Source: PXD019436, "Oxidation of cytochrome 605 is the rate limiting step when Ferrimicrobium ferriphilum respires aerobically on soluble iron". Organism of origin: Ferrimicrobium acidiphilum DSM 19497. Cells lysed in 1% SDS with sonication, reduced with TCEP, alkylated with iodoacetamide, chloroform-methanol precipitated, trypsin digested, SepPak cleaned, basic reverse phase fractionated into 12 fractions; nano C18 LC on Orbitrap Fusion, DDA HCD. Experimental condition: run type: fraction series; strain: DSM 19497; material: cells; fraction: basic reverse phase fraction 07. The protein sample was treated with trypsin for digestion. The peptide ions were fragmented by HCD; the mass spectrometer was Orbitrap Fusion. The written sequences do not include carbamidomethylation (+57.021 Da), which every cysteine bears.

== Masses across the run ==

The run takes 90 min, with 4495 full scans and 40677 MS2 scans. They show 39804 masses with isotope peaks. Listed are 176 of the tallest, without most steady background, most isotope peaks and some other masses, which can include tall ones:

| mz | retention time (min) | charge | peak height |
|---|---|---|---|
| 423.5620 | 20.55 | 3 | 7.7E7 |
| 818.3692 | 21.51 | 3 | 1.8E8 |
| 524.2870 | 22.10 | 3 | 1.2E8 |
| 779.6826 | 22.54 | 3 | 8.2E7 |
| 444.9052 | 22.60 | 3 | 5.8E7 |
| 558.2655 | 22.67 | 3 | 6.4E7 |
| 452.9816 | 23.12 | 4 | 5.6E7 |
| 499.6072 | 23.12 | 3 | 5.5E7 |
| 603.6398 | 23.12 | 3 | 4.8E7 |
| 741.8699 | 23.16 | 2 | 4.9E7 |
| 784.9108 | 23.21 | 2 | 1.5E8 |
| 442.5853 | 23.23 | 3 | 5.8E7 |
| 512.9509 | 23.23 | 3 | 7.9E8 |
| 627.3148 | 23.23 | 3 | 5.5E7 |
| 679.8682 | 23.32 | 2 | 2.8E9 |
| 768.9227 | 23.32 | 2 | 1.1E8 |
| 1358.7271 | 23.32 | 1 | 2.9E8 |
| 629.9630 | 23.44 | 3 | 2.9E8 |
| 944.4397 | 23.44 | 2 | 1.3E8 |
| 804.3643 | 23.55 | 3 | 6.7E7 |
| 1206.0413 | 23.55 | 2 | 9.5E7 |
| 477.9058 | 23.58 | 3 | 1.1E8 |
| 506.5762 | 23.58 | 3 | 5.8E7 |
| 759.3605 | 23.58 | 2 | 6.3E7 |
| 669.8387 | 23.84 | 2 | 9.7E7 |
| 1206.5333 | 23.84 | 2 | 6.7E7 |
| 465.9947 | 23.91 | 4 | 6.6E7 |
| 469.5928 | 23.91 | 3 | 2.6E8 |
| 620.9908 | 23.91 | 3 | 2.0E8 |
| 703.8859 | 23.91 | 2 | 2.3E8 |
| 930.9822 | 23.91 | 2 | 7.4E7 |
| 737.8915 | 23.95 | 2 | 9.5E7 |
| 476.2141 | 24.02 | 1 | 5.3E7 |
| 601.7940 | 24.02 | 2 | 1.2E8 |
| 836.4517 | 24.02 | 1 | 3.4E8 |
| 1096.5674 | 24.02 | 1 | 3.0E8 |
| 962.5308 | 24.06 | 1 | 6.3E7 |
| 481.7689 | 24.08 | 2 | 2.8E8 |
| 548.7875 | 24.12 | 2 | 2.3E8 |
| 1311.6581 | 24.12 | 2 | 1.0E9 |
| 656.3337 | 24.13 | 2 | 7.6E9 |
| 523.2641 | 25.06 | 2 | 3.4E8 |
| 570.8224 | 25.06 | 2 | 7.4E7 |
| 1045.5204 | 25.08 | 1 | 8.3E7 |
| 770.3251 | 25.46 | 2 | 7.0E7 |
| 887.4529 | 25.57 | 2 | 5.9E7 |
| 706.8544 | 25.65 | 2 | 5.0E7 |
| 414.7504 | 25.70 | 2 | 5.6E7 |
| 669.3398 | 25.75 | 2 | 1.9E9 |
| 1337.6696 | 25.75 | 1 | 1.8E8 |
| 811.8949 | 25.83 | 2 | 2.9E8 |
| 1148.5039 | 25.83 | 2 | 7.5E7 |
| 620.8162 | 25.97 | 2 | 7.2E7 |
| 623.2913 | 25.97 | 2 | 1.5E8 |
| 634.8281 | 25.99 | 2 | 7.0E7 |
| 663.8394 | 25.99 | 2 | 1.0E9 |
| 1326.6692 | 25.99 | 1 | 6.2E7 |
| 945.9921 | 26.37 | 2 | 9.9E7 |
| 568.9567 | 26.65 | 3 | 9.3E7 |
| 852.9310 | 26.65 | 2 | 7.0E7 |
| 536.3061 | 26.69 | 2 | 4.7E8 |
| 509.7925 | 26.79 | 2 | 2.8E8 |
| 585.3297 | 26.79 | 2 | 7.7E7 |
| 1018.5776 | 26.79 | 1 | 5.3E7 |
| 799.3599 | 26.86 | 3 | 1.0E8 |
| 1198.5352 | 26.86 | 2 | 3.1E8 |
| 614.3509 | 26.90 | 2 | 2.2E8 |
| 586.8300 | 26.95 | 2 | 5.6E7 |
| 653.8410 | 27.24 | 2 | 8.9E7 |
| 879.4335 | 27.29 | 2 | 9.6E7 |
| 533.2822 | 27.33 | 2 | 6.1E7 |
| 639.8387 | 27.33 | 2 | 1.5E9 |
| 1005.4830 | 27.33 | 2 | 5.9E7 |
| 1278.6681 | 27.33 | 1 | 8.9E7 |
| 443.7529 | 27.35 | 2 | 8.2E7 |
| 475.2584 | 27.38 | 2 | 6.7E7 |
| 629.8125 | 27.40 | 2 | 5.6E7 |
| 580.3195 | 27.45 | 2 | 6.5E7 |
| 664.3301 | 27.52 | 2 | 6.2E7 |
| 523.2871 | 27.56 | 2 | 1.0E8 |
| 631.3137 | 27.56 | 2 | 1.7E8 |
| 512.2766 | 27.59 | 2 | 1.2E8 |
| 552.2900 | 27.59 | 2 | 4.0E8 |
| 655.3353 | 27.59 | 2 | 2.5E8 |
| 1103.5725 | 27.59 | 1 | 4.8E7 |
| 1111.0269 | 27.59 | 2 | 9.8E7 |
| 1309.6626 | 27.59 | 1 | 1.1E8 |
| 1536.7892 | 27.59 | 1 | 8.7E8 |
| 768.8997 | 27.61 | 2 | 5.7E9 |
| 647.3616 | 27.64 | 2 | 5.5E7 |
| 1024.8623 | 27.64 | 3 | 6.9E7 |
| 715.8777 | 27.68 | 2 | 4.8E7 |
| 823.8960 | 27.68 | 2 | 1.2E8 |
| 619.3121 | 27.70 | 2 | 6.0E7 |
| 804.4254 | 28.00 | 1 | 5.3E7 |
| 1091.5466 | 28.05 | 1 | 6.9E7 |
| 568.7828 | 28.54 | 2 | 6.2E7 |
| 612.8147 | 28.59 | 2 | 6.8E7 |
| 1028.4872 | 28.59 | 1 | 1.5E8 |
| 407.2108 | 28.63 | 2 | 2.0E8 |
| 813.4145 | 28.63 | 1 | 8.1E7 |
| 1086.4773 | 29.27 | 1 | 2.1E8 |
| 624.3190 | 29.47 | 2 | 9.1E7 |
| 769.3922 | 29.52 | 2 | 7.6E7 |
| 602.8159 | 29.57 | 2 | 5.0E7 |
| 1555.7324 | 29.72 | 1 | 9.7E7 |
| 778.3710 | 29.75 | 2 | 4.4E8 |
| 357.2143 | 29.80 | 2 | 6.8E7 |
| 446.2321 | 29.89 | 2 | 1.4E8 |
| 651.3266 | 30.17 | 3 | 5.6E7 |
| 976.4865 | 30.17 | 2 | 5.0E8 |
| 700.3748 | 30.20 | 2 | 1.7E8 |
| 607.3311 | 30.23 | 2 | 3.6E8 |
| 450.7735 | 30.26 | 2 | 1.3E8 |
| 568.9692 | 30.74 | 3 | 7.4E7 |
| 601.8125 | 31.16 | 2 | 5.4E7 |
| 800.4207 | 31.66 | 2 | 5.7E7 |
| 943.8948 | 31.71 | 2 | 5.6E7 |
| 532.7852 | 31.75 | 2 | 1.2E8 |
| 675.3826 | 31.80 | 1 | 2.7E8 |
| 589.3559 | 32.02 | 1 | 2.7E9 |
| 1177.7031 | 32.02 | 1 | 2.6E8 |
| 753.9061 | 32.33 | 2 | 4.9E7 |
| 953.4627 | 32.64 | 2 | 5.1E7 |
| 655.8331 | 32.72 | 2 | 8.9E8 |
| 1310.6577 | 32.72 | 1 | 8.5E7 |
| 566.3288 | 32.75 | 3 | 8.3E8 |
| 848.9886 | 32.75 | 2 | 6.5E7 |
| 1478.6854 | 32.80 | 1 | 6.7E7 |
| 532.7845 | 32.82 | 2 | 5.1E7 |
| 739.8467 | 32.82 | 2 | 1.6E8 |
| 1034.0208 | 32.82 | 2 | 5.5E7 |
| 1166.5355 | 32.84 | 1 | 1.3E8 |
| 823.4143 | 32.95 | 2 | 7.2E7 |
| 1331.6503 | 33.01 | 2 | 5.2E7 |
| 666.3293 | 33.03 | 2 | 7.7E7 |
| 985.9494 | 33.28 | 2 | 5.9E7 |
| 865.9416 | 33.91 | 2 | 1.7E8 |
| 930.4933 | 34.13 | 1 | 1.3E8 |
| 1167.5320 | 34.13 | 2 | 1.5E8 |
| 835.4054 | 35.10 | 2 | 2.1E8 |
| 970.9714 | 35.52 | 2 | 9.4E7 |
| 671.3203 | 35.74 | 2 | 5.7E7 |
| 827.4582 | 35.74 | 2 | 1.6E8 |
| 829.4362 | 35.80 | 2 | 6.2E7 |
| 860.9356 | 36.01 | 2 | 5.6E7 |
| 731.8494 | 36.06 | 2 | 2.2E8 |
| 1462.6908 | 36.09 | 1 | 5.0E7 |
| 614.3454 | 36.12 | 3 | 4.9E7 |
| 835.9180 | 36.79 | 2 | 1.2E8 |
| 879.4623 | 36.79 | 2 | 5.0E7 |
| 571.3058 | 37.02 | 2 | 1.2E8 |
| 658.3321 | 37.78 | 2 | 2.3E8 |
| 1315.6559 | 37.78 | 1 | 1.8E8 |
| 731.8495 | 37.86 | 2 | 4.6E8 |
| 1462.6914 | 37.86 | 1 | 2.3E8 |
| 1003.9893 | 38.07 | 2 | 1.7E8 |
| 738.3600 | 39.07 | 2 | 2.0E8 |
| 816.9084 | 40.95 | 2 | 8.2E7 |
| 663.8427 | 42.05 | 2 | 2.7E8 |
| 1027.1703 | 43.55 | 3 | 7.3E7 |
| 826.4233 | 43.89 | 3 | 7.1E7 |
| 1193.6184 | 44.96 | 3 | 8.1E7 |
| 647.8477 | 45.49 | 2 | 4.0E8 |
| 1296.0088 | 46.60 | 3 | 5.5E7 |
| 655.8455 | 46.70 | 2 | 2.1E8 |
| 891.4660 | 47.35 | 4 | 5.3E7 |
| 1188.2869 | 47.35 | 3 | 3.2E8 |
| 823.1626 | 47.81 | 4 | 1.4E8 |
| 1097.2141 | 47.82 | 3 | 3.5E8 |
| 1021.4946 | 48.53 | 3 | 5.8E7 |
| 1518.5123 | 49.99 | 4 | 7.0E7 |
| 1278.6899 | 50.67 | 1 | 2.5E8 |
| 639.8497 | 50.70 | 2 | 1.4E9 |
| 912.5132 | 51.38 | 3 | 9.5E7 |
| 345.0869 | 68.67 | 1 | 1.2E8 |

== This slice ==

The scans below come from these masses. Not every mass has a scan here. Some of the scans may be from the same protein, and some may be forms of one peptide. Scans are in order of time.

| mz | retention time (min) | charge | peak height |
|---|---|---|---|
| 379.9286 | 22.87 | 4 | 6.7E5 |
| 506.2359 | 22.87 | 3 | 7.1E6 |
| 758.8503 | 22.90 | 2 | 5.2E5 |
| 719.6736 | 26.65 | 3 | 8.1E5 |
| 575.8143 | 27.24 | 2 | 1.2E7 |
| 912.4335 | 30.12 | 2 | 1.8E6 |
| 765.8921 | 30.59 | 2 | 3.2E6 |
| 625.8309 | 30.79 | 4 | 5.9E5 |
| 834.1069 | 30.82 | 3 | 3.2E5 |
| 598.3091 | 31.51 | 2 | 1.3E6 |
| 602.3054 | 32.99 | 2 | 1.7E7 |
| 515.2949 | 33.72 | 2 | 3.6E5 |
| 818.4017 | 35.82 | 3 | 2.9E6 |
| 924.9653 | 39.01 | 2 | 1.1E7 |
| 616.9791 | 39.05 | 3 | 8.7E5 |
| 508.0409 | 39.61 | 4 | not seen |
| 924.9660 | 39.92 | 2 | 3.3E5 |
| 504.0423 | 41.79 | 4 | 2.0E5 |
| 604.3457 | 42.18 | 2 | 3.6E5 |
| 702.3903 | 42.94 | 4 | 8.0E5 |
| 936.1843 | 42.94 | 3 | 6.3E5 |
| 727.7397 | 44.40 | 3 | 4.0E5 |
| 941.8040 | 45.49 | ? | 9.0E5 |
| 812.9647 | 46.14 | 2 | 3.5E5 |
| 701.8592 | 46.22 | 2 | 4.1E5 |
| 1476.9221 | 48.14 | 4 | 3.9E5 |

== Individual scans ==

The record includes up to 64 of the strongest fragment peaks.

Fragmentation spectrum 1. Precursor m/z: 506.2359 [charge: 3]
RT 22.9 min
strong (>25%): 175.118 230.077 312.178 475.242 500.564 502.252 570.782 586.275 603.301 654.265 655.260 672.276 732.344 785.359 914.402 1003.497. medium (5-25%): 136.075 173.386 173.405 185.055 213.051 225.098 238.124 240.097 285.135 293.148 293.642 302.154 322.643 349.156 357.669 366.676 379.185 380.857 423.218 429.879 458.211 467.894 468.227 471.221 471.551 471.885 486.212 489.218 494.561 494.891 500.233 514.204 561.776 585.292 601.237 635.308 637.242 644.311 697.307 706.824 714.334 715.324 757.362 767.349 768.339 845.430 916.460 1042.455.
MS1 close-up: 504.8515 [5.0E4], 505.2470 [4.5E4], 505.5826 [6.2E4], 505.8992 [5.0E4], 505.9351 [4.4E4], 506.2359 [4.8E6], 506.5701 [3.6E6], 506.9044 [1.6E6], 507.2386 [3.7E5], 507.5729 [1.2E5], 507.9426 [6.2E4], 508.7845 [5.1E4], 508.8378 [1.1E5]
Possible peptides:
  DNFHSAIEQYHR (very high)
Fragment assignments:
| m/z | ion |
|---|---|
| 175.12 | y1 |
| 312.18 | y2 |
| 475.24 | y3 |
| 238.12 | y3++ |
| 603.30 | y4 |
| 302.15 | y4++ |
| 732.34 | y5 |
| 366.68 | y5++ |
| 845.43 | y6 |
| 423.22 | y6++ |
| 916.46 | y7 |
| 1003.50 | y8 |
| 502.25 | y8++ |
| 570.78 | y9++ |
| 380.86 | y9+++ |
| 644.31 | y10++ |
| 429.88 | y10+++ |
| 467.89 | y11+++ |
| 230.08 | b2 |
| 514.20 | b4 |
| 601.24 | b5 |
| 672.28 | b6 |
| 785.36 | b7 |
| 914.40 | b8 |
| 1042.46 | b9 |
| 458.21 | y3-NH3 |
| 585.29 | y4-H2O |
| 586.28 | y4-NH3 |
| 293.64 | y4-NH3++ |
| 714.33 | y5-H2O |
| 715.32 | y5-NH3 |
| 357.67 | y5-H2O++ |
| 561.78 | y9-H2O++ |
| 635.31 | y10-H2O++ |
| 213.05 | b2-NH3 |
| 654.27 | b6-H2O |
| 767.35 | b7-H2O |
| 768.34 | b7-NH3 |
| 486.21 | a4 |
| 757.36 | a7 |
| 500.23 | parent-H2O+++ |
| 500.56 | parent-NH3+++ |
| 225.10 | HS internal |
| 285.14 | FH internal |
| 136.08 | imm. Y |
| 468.23 | y11+++ M+1 |

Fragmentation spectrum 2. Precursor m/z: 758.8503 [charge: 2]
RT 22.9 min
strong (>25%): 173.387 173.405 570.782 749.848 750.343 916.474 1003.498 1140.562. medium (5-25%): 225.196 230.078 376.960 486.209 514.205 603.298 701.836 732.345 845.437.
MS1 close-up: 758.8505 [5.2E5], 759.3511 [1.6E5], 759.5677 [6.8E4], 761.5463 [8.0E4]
The same neutral mass as scan 1, at another charge and at about the same time. Recurring here: that scan's b2, b4, y4, y5, y6, y7, y8 and y9++.
Possible peptides:
  DNFHSAIEQYHR (very high)
Fragment assignments:
| m/z | ion |
|---|---|
| 603.30 | y4 |
| 732.35 | y5 |
| 845.44 | y6 |
| 916.47 | y7 |
| 1003.50 | y8 |
| 1140.56 | y9 |
| 570.78 | y9++ |
| 230.08 | b2 |
| 514.21 | b4 |
| 486.21 | a4 |
| 749.85 | parent-H2O++ |
| 750.34 | parent-NH3++ |

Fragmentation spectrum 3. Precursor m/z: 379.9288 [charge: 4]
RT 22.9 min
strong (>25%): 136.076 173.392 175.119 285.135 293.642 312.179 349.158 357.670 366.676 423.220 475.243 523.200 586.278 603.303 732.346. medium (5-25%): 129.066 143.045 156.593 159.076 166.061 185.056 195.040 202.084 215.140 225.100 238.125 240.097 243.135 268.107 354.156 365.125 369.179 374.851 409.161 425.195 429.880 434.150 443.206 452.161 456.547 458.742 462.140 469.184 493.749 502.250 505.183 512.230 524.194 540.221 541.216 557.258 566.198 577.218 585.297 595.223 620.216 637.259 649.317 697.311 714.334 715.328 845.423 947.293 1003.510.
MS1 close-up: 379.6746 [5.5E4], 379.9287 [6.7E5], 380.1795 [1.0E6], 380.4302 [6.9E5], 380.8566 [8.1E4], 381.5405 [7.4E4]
The same neutral mass as scan 2, in a different charge state and at about the same time. Shared peaks include scan 2's y4, y5, y6 and y8.
Possible peptides:
  DNFHSAIEQYHR (very high)
Fragment assignments:
| m/z | ion |
|---|---|
| 175.12 | y1 |
| 312.18 | y2 |
| 156.59 | y2++ |
| 475.24 | y3 |
| 238.13 | y3++ |
| 603.30 | y4 |
| 732.35 | y5 |
| 366.68 | y5++ |
| 845.42 | y6 |
| 423.22 | y6++ |
| 458.74 | y7++ |
| 1003.51 | y8 |
| 502.25 | y8++ |
| 429.88 | y10+++ |
| 586.28 | y4-NH3 |
| 293.64 | y4-NH3++ |
| 714.33 | y5-H2O |
| 357.67 | y5-H2O++ |
| 202.08 | a2 |
| 159.08 | SA internal |
| 215.14 | IE-CO internal |
| 225.10 | HS internal |
| 243.14 | IE internal |
| 285.14 | FH internal |
| 443.21 | FHSA internal |
| 136.08 | imm. Y |

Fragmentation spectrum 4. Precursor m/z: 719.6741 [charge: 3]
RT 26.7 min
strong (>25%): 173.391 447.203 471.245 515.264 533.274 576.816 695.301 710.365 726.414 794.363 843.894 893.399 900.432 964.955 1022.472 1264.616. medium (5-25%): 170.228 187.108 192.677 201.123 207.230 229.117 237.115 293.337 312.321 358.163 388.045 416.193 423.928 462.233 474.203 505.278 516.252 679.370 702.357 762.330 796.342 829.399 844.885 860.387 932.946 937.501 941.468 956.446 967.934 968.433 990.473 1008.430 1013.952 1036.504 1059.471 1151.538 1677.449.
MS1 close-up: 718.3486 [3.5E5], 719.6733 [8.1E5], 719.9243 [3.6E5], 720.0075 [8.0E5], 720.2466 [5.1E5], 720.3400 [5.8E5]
Possible peptides:
  IDELVRPNPDDPTGNAM[+15.9949]MR (low)
  IDELVRPNPDDPTGNAMM[+15.9949]R (low)
Fragment assignments, assuming the first:
| m/z | ion |
|---|---|
| 695.30 | y6 |
| 796.34 | y7 |
| 893.40 | y8 |
| 447.20 | y8++ |
| 1008.43 | y9 |
| 794.36 | y14++ |
| 843.89 | y15++ |
| 900.43 | y16++ |
| 964.96 | y17++ |
| 1022.47 | y18++ |
| 229.12 | b2 |
| 358.16 | b3 |
| 471.25 | b4 |
| 726.41 | b6 |
| 937.50 | b8 |
| 1264.62 | b11 |
| 829.40 | y8-CH4SO |
| 956.45 | y17-NH3++ |
| 990.47 | y18-CH4SO++ |
| 1013.95 | y18-NH3++ |
| 201.12 | a2 |

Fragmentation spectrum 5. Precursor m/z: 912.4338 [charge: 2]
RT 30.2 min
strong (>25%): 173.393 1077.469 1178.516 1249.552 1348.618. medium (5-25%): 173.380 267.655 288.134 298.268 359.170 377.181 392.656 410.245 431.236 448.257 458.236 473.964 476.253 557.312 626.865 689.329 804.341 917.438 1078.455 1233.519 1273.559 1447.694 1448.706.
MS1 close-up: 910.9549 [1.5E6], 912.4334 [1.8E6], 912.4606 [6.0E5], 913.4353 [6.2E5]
Possible peptides:
  FGTAVVATCIDEEGQAR (very high)
Fragment assignments:
| m/z | ion |
|---|---|
| 431.24 | y4 |
| 689.33 | y6 |
| 804.34 | y7 |
| 917.44 | y8 |
| 1077.47 | y9 |
| 1178.52 | y10 |
| 1249.55 | y11 |
| 1348.62 | y12 |
| 1447.69 | y13 |
| 377.18 | b4 |
| 476.25 | b5 |
| 288.13 | b3-H2O |
| 359.17 | b4-H2O |
| 458.24 | b5-H2O |
| 557.31 | b6-H2O |
| 448.26 | a5 |
| 1448.71 | y13 M+1 |

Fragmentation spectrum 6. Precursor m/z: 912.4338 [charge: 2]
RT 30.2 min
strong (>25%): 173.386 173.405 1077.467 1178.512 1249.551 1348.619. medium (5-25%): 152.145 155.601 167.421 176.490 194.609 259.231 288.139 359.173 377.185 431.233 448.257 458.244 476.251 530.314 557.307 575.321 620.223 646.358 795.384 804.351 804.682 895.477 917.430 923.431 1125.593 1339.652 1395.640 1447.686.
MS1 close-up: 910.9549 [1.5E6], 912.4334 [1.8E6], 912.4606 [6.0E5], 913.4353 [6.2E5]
The same precursor as scan 5 and at about the same time. Recurring here: that scan's y4, y7, y8, y9, y10, y11, y12 and y13.
Possible peptides:
  FGTAVVATCIDEEGQAR (very high)
Fragment assignments:
| m/z | ion |
|---|---|
| 431.23 | y4 |
| 804.35 | y7 |
| 917.43 | y8 |
| 1077.47 | y9 |
| 1178.51 | y10 |
| 1249.55 | y11 |
| 1348.62 | y12 |
| 1447.69 | y13 |
| 377.19 | b4 |
| 476.25 | b5 |
| 575.32 | b6 |
| 646.36 | b7 |
| 359.17 | b4-H2O |
| 458.24 | b5-H2O |
| 557.31 | b6-H2O |
| 448.26 | a5 |

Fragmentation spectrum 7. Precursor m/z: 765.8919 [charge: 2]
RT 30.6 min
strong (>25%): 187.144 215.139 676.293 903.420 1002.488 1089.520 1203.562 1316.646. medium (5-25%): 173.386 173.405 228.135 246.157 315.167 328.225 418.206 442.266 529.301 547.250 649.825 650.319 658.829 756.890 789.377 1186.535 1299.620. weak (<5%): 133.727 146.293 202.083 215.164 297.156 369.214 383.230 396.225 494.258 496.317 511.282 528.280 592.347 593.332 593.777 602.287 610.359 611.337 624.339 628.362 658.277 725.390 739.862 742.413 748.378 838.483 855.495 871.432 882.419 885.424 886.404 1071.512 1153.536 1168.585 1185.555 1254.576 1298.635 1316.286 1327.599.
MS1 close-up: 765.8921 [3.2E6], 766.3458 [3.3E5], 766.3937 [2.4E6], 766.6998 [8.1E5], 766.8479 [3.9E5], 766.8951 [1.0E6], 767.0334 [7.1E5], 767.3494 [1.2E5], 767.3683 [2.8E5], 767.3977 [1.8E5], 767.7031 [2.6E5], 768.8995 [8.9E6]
Possible peptides:
  TILNSVNLEEGDAR (very high)
Fragment assignments:
| m/z | ion |
|---|---|
| 246.16 | y2 |
| 418.21 | y4 |
| 547.25 | y5 |
| 676.29 | y6 |
| 789.38 | y7 |
| 903.42 | y8 |
| 1002.49 | y9 |
| 1089.52 | y10 |
| 1203.56 | y11 |
| 602.29 | y11++ |
| 1316.65 | y12 |
| 658.83 | y12++ |
| 215.14 | b2 |
| 328.23 | b3 |
| 442.27 | b4 |
| 529.30 | b5 |
| 742.41 | b7 |
| 855.50 | b8 |
| 658.28 | y6-H2O |
| 1071.51 | y10-H2O |
| 1185.56 | y11-H2O |
| 1186.54 | y11-NH3 |
| 593.78 | y11-NH3++ |
| 1298.64 | y12-H2O |
| 1299.62 | y12-NH3 |
| 649.83 | y12-H2O++ |
| 650.32 | y12-NH3++ |
| 610.36 | b6-H2O |
| 611.34 | b6-NH3 |
| 725.39 | b7-NH3 |
| 187.14 | a2 |
| 756.89 | parent-H2O++ |
| 202.08 | NS internal |
| 228.14 | LN internal |
| 297.16 | LNS-H2O internal |
| 315.17 | LNS internal |

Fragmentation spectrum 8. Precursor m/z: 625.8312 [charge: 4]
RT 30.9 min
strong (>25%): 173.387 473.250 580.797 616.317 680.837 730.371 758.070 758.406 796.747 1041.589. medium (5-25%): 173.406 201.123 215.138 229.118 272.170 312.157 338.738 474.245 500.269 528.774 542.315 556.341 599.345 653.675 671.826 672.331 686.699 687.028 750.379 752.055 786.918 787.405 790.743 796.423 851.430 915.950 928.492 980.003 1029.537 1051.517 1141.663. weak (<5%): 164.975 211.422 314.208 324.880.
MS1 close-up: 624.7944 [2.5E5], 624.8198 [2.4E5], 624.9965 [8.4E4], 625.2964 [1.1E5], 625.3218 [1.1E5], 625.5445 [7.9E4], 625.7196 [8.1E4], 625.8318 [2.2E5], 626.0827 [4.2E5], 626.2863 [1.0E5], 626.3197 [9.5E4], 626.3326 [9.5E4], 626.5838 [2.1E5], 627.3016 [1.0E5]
Possible peptides:
  LDTIVKEELVEASQPYEQPRR (very high)
Fragment assignments:
| m/z | ion |
|---|---|
| 556.34 | y4 |
| 473.25 | y7++ |
| 580.80 | y9++ |
| 616.32 | y10++ |
| 680.84 | y11++ |
| 730.37 | y12++ |
| 786.92 | y13++ |
| 851.43 | y14++ |
| 915.95 | y15++ |
| 980.00 | y16++ |
| 653.68 | y16+++ |
| 1029.54 | y17++ |
| 686.70 | y17+++ |
| 758.07 | y19+++ |
| 796.42 | y20+++ |
| 229.12 | b2 |
| 542.32 | b5 |
| 928.49 | b8 |
| 1041.59 | b9 |
| 528.77 | y8-NH3++ |
| 671.83 | y11-H2O++ |
| 672.33 | y11-NH3++ |
| 312.16 | b3-H2O |
| 201.12 | a2 |
| 215.14 | TI internal |
| 314.21 | TIV internal |
| 500.27 | KEEL internal |
| 687.03 | y17+++ M+1 |
| 758.41 | y19+++ M+1 |

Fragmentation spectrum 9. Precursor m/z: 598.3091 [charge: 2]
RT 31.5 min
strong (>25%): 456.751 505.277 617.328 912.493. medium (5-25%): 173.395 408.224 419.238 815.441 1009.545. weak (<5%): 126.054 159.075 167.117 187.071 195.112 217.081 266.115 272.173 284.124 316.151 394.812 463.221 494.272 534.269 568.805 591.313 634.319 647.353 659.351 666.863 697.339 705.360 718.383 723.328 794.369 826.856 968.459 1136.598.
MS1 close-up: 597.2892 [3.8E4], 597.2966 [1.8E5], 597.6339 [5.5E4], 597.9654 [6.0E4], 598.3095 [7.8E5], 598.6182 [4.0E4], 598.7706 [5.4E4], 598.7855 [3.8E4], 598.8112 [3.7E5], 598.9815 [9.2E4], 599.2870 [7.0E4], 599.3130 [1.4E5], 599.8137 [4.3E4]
Possible peptides:
  DAPPPAIDFPR (very high)
Fragment assignments:
| m/z | ion |
|---|---|
| 272.17 | y2 |
| 419.24 | y3 |
| 534.27 | y4 |
| 647.35 | y5 |
| 718.38 | y6 |
| 815.44 | y7 |
| 408.22 | y7++ |
| 912.49 | y8 |
| 456.75 | y8++ |
| 1009.55 | y9 |
| 505.28 | y9++ |
| 187.07 | b2 |
| 284.12 | b3 |
| 266.12 | b3-H2O |
| 159.08 | a2 |
| 167.12 | PP-CO internal |
| 195.11 | PP internal |
| 591.31 | PPPAID internal |

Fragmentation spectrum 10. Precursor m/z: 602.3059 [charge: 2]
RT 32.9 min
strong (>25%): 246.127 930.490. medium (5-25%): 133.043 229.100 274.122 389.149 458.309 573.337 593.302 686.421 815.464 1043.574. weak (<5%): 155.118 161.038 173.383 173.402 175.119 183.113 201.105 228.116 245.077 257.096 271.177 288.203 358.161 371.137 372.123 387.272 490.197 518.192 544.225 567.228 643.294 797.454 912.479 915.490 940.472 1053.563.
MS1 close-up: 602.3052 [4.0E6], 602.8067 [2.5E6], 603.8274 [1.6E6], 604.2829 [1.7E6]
Possible peptides:
  CIDQ[+0.9840]LDAVIR (very high)
Fragment assignments:
| m/z | ion |
|---|---|
| 175.12 | y1 |
| 288.20 | y2 |
| 387.27 | y3 |
| 458.31 | y4 |
| 573.34 | y5 |
| 686.42 | y6 |
| 815.46 | y7 |
| 930.49 | y8 |
| 1043.57 | y9 |
| 274.12 | b2 |
| 389.15 | b3 |
| 518.19 | b4 |
| 271.18 | y2-NH3 |
| 797.45 | y7-H2O |
| 912.48 | y8-H2O |
| 371.14 | b3-H2O |
| 133.04 | a1 |
| 246.13 | a2 |
| 490.20 | a4 |
| 593.30 | parent-H2O++ |
| 245.08 | DQ[+0.9840] internal |
| 358.16 | IDQ[+0.9840] internal |

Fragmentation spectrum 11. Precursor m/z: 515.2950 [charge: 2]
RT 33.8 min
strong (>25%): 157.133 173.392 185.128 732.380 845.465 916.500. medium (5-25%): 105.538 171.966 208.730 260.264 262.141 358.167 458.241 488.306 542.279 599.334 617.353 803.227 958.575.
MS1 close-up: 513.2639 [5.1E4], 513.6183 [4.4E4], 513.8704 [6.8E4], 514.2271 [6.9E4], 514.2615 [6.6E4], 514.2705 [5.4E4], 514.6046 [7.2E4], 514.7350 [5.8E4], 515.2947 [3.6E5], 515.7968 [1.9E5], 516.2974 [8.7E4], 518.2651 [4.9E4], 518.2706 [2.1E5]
Possible peptides:
  IAIN[+0.9840]ELIDK (very high)
Fragment assignments:
| m/z | ion |
|---|---|
| 262.14 | y2 |
| 488.31 | y4 |
| 617.35 | y5 |
| 732.38 | y6 |
| 845.47 | y7 |
| 916.50 | y8 |
| 185.13 | b2 |
| 542.28 | b5 |
| 157.13 | a2 |

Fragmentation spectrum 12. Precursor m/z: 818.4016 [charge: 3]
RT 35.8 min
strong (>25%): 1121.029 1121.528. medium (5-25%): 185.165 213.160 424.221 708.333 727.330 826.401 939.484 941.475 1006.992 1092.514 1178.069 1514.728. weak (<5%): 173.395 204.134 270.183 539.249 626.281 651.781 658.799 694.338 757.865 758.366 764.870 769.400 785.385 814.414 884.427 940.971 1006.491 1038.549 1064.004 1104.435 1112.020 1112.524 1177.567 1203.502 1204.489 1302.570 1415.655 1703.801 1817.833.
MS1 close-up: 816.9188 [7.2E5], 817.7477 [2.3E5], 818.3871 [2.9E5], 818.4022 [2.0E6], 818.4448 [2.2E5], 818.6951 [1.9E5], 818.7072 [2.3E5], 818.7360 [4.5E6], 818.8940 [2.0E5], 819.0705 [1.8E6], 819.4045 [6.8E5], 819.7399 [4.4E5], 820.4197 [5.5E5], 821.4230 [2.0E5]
Possible peptides:
  VIGGDMLDDDREVVLVTSN[+0.9840]GYGK (very high)
Fragment assignments:
| m/z | ion |
|---|---|
| 204.13 | y2 |
| 424.22 | y4 |
| 539.25 | y5 |
| 626.28 | y6 |
| 727.33 | y7 |
| 826.40 | y8 |
| 939.48 | y9 |
| 1038.55 | y10 |
| 769.40 | y14++ |
| 884.43 | y16++ |
| 940.97 | y17++ |
| 1006.49 | y18++ |
| 1064.00 | y19++ |
| 1092.51 | y20++ |
| 1121.03 | y21++ |
| 1177.57 | y22++ |
| 785.39 | y22+++ |
| 213.16 | b2 |
| 270.18 | b3 |
| 658.80 | b12++ |
| 1415.66 | b13 |
| 708.33 | b13++ |
| 1514.73 | b14 |
| 757.87 | b14++ |
| 814.41 | b15++ |
| 1112.02 | y21-H2O++ |
| 185.17 | a2 |
| 758.37 | b14++ M+1 |
| 941.48 | y17++ M+1 |
| 1006.99 | y18++ M+1 |
| 1112.52 | y21-H2O++ M+1 |
| 1121.53 | y21++ M+1 |
| 1178.07 | y22++ M+1 |

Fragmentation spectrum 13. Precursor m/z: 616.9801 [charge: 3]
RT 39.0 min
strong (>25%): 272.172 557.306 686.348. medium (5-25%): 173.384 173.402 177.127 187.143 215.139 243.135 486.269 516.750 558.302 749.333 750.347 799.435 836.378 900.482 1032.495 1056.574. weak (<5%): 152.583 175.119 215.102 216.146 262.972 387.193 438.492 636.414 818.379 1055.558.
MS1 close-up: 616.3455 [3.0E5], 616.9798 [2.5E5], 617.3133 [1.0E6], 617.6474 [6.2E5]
Possible peptides:
  LEVDEYSLTLEAVDPR (very high)
Fragment assignments:
| m/z | ion |
|---|---|
| 175.12 | y1 |
| 272.17 | y2 |
| 486.27 | y4 |
| 557.31 | y5 |
| 686.35 | y6 |
| 799.44 | y7 |
| 900.48 | y8 |
| 243.14 | b2 |
| 749.33 | b6 |
| 836.38 | b7 |
| 1032.50 | b9-H2O |
| 215.14 | a2 |
| 215.10 | VD internal |

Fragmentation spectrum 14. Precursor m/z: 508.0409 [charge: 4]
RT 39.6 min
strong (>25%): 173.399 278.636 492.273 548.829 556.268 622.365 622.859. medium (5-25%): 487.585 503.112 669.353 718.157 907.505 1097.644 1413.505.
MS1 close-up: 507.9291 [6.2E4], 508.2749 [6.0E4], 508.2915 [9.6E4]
Possible peptides:
  QLIAIHPDLLFVLPM[+15.9949]HR (low)
Fragment assignments:
| m/z | ion |
|---|---|
| 556.27 | y4 |
| 278.64 | y4++ |
| 669.35 | y5 |
| 1097.64 | b10-NH3 |
| 548.83 | b10-H2O++ |
| 622.37 | b11-H2O++ |
| 622.86 | b11-NH3++ |

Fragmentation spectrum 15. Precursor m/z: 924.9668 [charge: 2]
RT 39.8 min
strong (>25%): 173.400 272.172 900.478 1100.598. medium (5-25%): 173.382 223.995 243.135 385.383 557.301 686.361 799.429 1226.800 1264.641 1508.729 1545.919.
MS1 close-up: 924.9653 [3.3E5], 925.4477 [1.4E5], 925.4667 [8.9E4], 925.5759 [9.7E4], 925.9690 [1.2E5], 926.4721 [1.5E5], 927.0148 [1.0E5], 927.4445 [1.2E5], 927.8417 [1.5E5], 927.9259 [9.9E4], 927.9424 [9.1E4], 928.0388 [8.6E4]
The same neutral mass as scan 13, at another charge. Shared peaks include that scan's b2, y2, y5, y7 and y8.
Possible peptides:
  LEVDEYSLTLEAVDPR (high)
Fragment assignments:
| m/z | ion |
|---|---|
| 272.17 | y2 |
| 557.30 | y5 |
| 799.43 | y7 |
| 900.48 | y8 |
| 1100.60 | y10 |
| 243.14 | b2 |

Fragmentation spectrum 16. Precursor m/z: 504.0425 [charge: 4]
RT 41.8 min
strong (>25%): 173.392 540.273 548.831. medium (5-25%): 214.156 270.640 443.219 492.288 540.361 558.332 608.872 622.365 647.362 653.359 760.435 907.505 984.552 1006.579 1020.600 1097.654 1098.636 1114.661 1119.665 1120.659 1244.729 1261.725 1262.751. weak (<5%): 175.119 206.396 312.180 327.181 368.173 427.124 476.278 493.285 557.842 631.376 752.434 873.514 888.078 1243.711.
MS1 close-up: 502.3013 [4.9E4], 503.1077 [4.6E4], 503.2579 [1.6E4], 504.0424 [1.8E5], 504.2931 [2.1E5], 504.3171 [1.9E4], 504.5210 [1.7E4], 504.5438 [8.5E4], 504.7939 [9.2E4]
Possible peptides:
  QLIAIHPDLLFVLPMHR (high)
Fragment assignments:
| m/z | ion |
|---|---|
| 175.12 | y1 |
| 312.18 | y2 |
| 443.22 | y3 |
| 540.27 | y4 |
| 270.64 | y4++ |
| 653.36 | y5 |
| 327.18 | y5++ |
| 752.43 | y6 |
| 1114.66 | b10 |
| 557.84 | b10++ |
| 1261.73 | b11 |
| 631.38 | b11++ |
| 984.55 | b9-NH3 |
| 492.29 | b9-H2O++ |
| 1097.65 | b10-NH3 |
| 548.83 | b10-H2O++ |
| 1243.71 | b11-H2O |
| 622.37 | b11-H2O++ |
| 214.16 | a2 |

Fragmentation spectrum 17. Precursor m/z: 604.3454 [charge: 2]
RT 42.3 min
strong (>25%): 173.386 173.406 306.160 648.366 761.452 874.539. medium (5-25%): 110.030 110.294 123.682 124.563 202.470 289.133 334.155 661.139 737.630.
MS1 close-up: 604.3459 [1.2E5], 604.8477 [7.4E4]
Possible peptides:
  WFLLSSSVLR (high)
Fragment assignments:
| m/z | ion |
|---|---|
| 648.37 | y6 |
| 761.45 | y7 |
| 874.54 | y8 |
| 334.16 | b2 |
| 306.16 | a2 |

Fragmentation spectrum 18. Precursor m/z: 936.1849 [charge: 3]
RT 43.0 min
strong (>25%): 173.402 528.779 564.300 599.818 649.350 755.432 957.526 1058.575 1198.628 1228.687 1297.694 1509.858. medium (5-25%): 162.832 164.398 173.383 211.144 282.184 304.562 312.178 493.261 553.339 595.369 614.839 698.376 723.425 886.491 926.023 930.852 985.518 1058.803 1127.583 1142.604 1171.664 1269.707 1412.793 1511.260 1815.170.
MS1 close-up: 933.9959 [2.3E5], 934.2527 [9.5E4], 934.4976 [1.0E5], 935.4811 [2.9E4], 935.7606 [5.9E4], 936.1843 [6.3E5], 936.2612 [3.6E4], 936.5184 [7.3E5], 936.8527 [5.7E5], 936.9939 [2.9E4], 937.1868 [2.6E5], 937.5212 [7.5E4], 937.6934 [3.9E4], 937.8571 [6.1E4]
Possible peptides:
  RPPTLSFGEAAAVPLAGLTAYQALVHR (very high)
Fragment assignments:
| m/z | ion |
|---|---|
| 312.18 | y2 |
| 595.37 | y5 |
| 723.43 | y6 |
| 886.49 | y7 |
| 957.53 | y8 |
| 1058.58 | y9 |
| 1171.66 | y10 |
| 1228.69 | y11 |
| 614.84 | y11++ |
| 1412.79 | y13 |
| 1509.86 | y14 |
| 755.43 | y14++ |
| 985.52 | b9 |
| 493.26 | b9++ |
| 528.78 | b10++ |
| 1127.58 | b11 |
| 564.30 | b11++ |
| 1198.63 | b12 |
| 599.82 | b12++ |
| 1297.69 | b13 |
| 649.35 | b13++ |
| 1269.71 | a13 |
| 211.14 | PL internal |
| 282.18 | PLA internal |
| 553.34 | PLAGLT internal |

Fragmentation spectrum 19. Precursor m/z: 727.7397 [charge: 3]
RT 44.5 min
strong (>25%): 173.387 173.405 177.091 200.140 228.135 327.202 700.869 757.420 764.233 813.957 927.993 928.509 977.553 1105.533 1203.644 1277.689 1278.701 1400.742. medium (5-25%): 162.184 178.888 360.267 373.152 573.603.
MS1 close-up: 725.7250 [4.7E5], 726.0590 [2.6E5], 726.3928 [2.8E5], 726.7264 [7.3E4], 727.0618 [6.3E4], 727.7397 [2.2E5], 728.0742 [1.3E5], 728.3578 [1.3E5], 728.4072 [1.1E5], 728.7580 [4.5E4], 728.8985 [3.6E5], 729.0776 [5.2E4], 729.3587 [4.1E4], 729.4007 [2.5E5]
Possible peptides:
  NLVDIILTNNGFSVHNLGIK (high)
Fragment assignments:
| m/z | ion |
|---|---|
| 1400.74 | y13 |
| 700.87 | y13++ |
| 757.42 | y14++ |
| 813.96 | y15++ |
| 927.99 | y17++ |
| 977.55 | y18++ |
| 228.14 | b2 |
| 327.20 | b3 |
| 200.14 | a2 |

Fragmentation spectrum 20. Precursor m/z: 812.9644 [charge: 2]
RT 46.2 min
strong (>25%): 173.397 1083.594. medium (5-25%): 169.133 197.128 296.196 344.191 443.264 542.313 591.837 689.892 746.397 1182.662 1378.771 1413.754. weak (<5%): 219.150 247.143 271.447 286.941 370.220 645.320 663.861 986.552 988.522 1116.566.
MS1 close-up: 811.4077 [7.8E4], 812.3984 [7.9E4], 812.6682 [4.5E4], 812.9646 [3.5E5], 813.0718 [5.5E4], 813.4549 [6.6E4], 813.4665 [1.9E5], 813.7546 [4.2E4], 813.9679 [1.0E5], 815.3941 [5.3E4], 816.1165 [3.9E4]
Possible peptides:
  VFPVVPGWDLAGIVR (high)
Fragment assignments:
| m/z | ion |
|---|---|
| 986.55 | y9 |
| 1083.59 | y10 |
| 1182.66 | y11 |
| 591.84 | y11++ |
| 1378.77 | y13 |
| 689.89 | y13++ |
| 247.14 | b2 |
| 344.19 | b3 |
| 443.26 | b4 |
| 219.15 | a2 |
| 169.13 | PV-CO internal |
| 197.13 | PV internal |
| 296.20 | PVV internal |

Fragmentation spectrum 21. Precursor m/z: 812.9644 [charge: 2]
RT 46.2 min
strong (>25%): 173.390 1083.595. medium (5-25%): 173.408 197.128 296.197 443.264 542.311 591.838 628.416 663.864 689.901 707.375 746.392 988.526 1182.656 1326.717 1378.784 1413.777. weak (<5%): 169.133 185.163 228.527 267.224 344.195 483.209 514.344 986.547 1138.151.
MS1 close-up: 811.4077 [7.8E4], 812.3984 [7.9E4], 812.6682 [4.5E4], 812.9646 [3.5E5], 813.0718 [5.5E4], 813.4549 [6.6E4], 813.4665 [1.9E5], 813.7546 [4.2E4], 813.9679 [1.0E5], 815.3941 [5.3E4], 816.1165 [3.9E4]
The same precursor as scan 20 and at about the same time. Recurring here: scan 20's b3, b4, y9, y10, y11, y11++, y13 and y13++.
Possible peptides:
  VFPVVPGWDLAGIVR (high)
Fragment assignments:
| m/z | ion |
|---|---|
| 628.42 | y6 |
| 986.55 | y9 |
| 1083.60 | y10 |
| 542.31 | y10++ |
| 1182.66 | y11 |
| 591.84 | y11++ |
| 1378.78 | y13 |
| 689.90 | y13++ |
| 344.20 | b3 |
| 443.26 | b4 |
| 169.13 | PV-CO internal |
| 197.13 | PV internal |
| 296.20 | PVV internal |

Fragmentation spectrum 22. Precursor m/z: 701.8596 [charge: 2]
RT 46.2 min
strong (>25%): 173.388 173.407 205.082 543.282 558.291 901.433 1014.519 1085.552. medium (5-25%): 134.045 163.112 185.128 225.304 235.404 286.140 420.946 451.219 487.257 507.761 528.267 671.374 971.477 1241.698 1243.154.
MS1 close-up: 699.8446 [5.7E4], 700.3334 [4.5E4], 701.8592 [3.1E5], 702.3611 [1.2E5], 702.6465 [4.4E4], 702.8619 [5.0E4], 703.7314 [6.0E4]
Possible peptides:
  VADLEPFEIAIAD (very high)
Fragment assignments:
| m/z | ion |
|---|---|
| 134.05 | y1 |
| 205.08 | y2 |
| 286.14 | b3 |
| 528.27 | b5 |
| 901.43 | b8 |
| 1014.52 | b9 |
| 1085.55 | b10 |
| 185.13 | IA internal |
| 487.26 | LEPF internal |
| 558.29 | PFEIA internal |
| 671.37 | PFEIAI internal |

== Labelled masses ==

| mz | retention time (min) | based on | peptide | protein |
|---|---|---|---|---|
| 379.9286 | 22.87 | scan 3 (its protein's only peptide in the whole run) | DNFHSAIEQYHR | ctaA1 (rests on one peptide) |
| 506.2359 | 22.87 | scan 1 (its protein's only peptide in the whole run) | DNFHSAIEQYHR | ctaA1 (rests on one peptide) |
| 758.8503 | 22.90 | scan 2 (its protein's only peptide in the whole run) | DNFHSAIEQYHR | ctaA1 (rests on one peptide) |
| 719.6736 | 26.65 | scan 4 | IDELVRPNPDDPTGNAM[+15.9949]MR (site uncertain) | ileS |
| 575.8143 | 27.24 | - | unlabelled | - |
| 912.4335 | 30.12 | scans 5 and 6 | FGTAVVATCIDEEGQAR | metH |
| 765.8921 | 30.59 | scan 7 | TILNSVNLEEGDAR | metH |
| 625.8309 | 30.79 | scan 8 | LDTIVKEELVEASQPYEQPRR | gyrA |
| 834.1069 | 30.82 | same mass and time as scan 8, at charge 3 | LDTIVKEELVEASQPYEQPRR | gyrA |
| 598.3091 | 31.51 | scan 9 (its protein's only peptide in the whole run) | DAPPPAIDFPR | tsaD (rests on one peptide) |
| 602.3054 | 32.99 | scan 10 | CIDQ[+0.9840]LDAVIR | gyrA |
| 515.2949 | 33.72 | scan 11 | IAIN[+0.9840]ELIDK | metH |
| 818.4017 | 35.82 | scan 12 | VIGGDMLDDDREVVLVTSN[+0.9840]GYGK | gyrA |
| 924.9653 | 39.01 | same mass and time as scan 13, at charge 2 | LEVDEYSLTLEAVDPR | ileS |
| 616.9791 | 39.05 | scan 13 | LEVDEYSLTLEAVDPR | ileS |
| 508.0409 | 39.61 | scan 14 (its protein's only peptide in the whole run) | QLIAIHPDLLFVLPM[+15.9949]HR (uncertain) | mnaA, if the peptide is right (rests on one peptide) |
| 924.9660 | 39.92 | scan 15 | LEVDEYSLTLEAVDPR | ileS |
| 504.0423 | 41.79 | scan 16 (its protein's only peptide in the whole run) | QLIAIHPDLLFVLPMHR | mnaA (rests on one peptide) |
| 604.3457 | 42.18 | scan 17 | WFLLSSSVLR | ileS |
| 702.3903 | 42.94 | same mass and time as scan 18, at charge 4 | RPPTLSFGEAAAVPLAGLTAYQALVHR | Zinc-type alcohol dehydrogenase-like protein (A0A0D8FTQ5) |
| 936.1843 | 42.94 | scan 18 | RPPTLSFGEAAAVPLAGLTAYQALVHR | Zinc-type alcohol dehydrogenase-like protein (A0A0D8FTQ5) |
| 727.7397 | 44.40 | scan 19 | NLVDIILTNNGFSVHNLGIK | metH |
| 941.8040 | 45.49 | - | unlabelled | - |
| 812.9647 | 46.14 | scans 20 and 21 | VFPVVPGWDLAGIVR | Zinc-type alcohol dehydrogenase-like protein (A0A0D8FTQ5) |
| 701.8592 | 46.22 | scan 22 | VADLEPFEIAIAD | yngG2 |
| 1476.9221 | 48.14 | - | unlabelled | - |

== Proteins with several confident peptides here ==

- Scans 4, 13, 15 and 17: 3 peptides of Isoleucine--tRNA ligase (ileS, A0A0D8FWJ5). These scans cover residues 523-541, 648-657 and 941-956 of its 1070 residues.
- Scans 5, 6, 7, 11 and 19: 4 peptides of Methionine synthase (metH, A0A0D8FYZ1). These scans cover residues 429-442, 456-472 and 737-765 of its 1153 residues.
- Scans 8, 10 and 12: 3 peptides of DNA topoisomerase (ATP-hydrolyzing) (gyrA, A0A0D8FTI6). These scans cover residues 390-399, 469-489 and 703-725 of its 820 residues.
- Scans 18, 20 and 21: 2 peptides of Zinc-type alcohol dehydrogenase-like protein (FEAC_15920, A0A0D8FTQ5). These scans cover residues 58-72 and 115-141 of its 307 residues.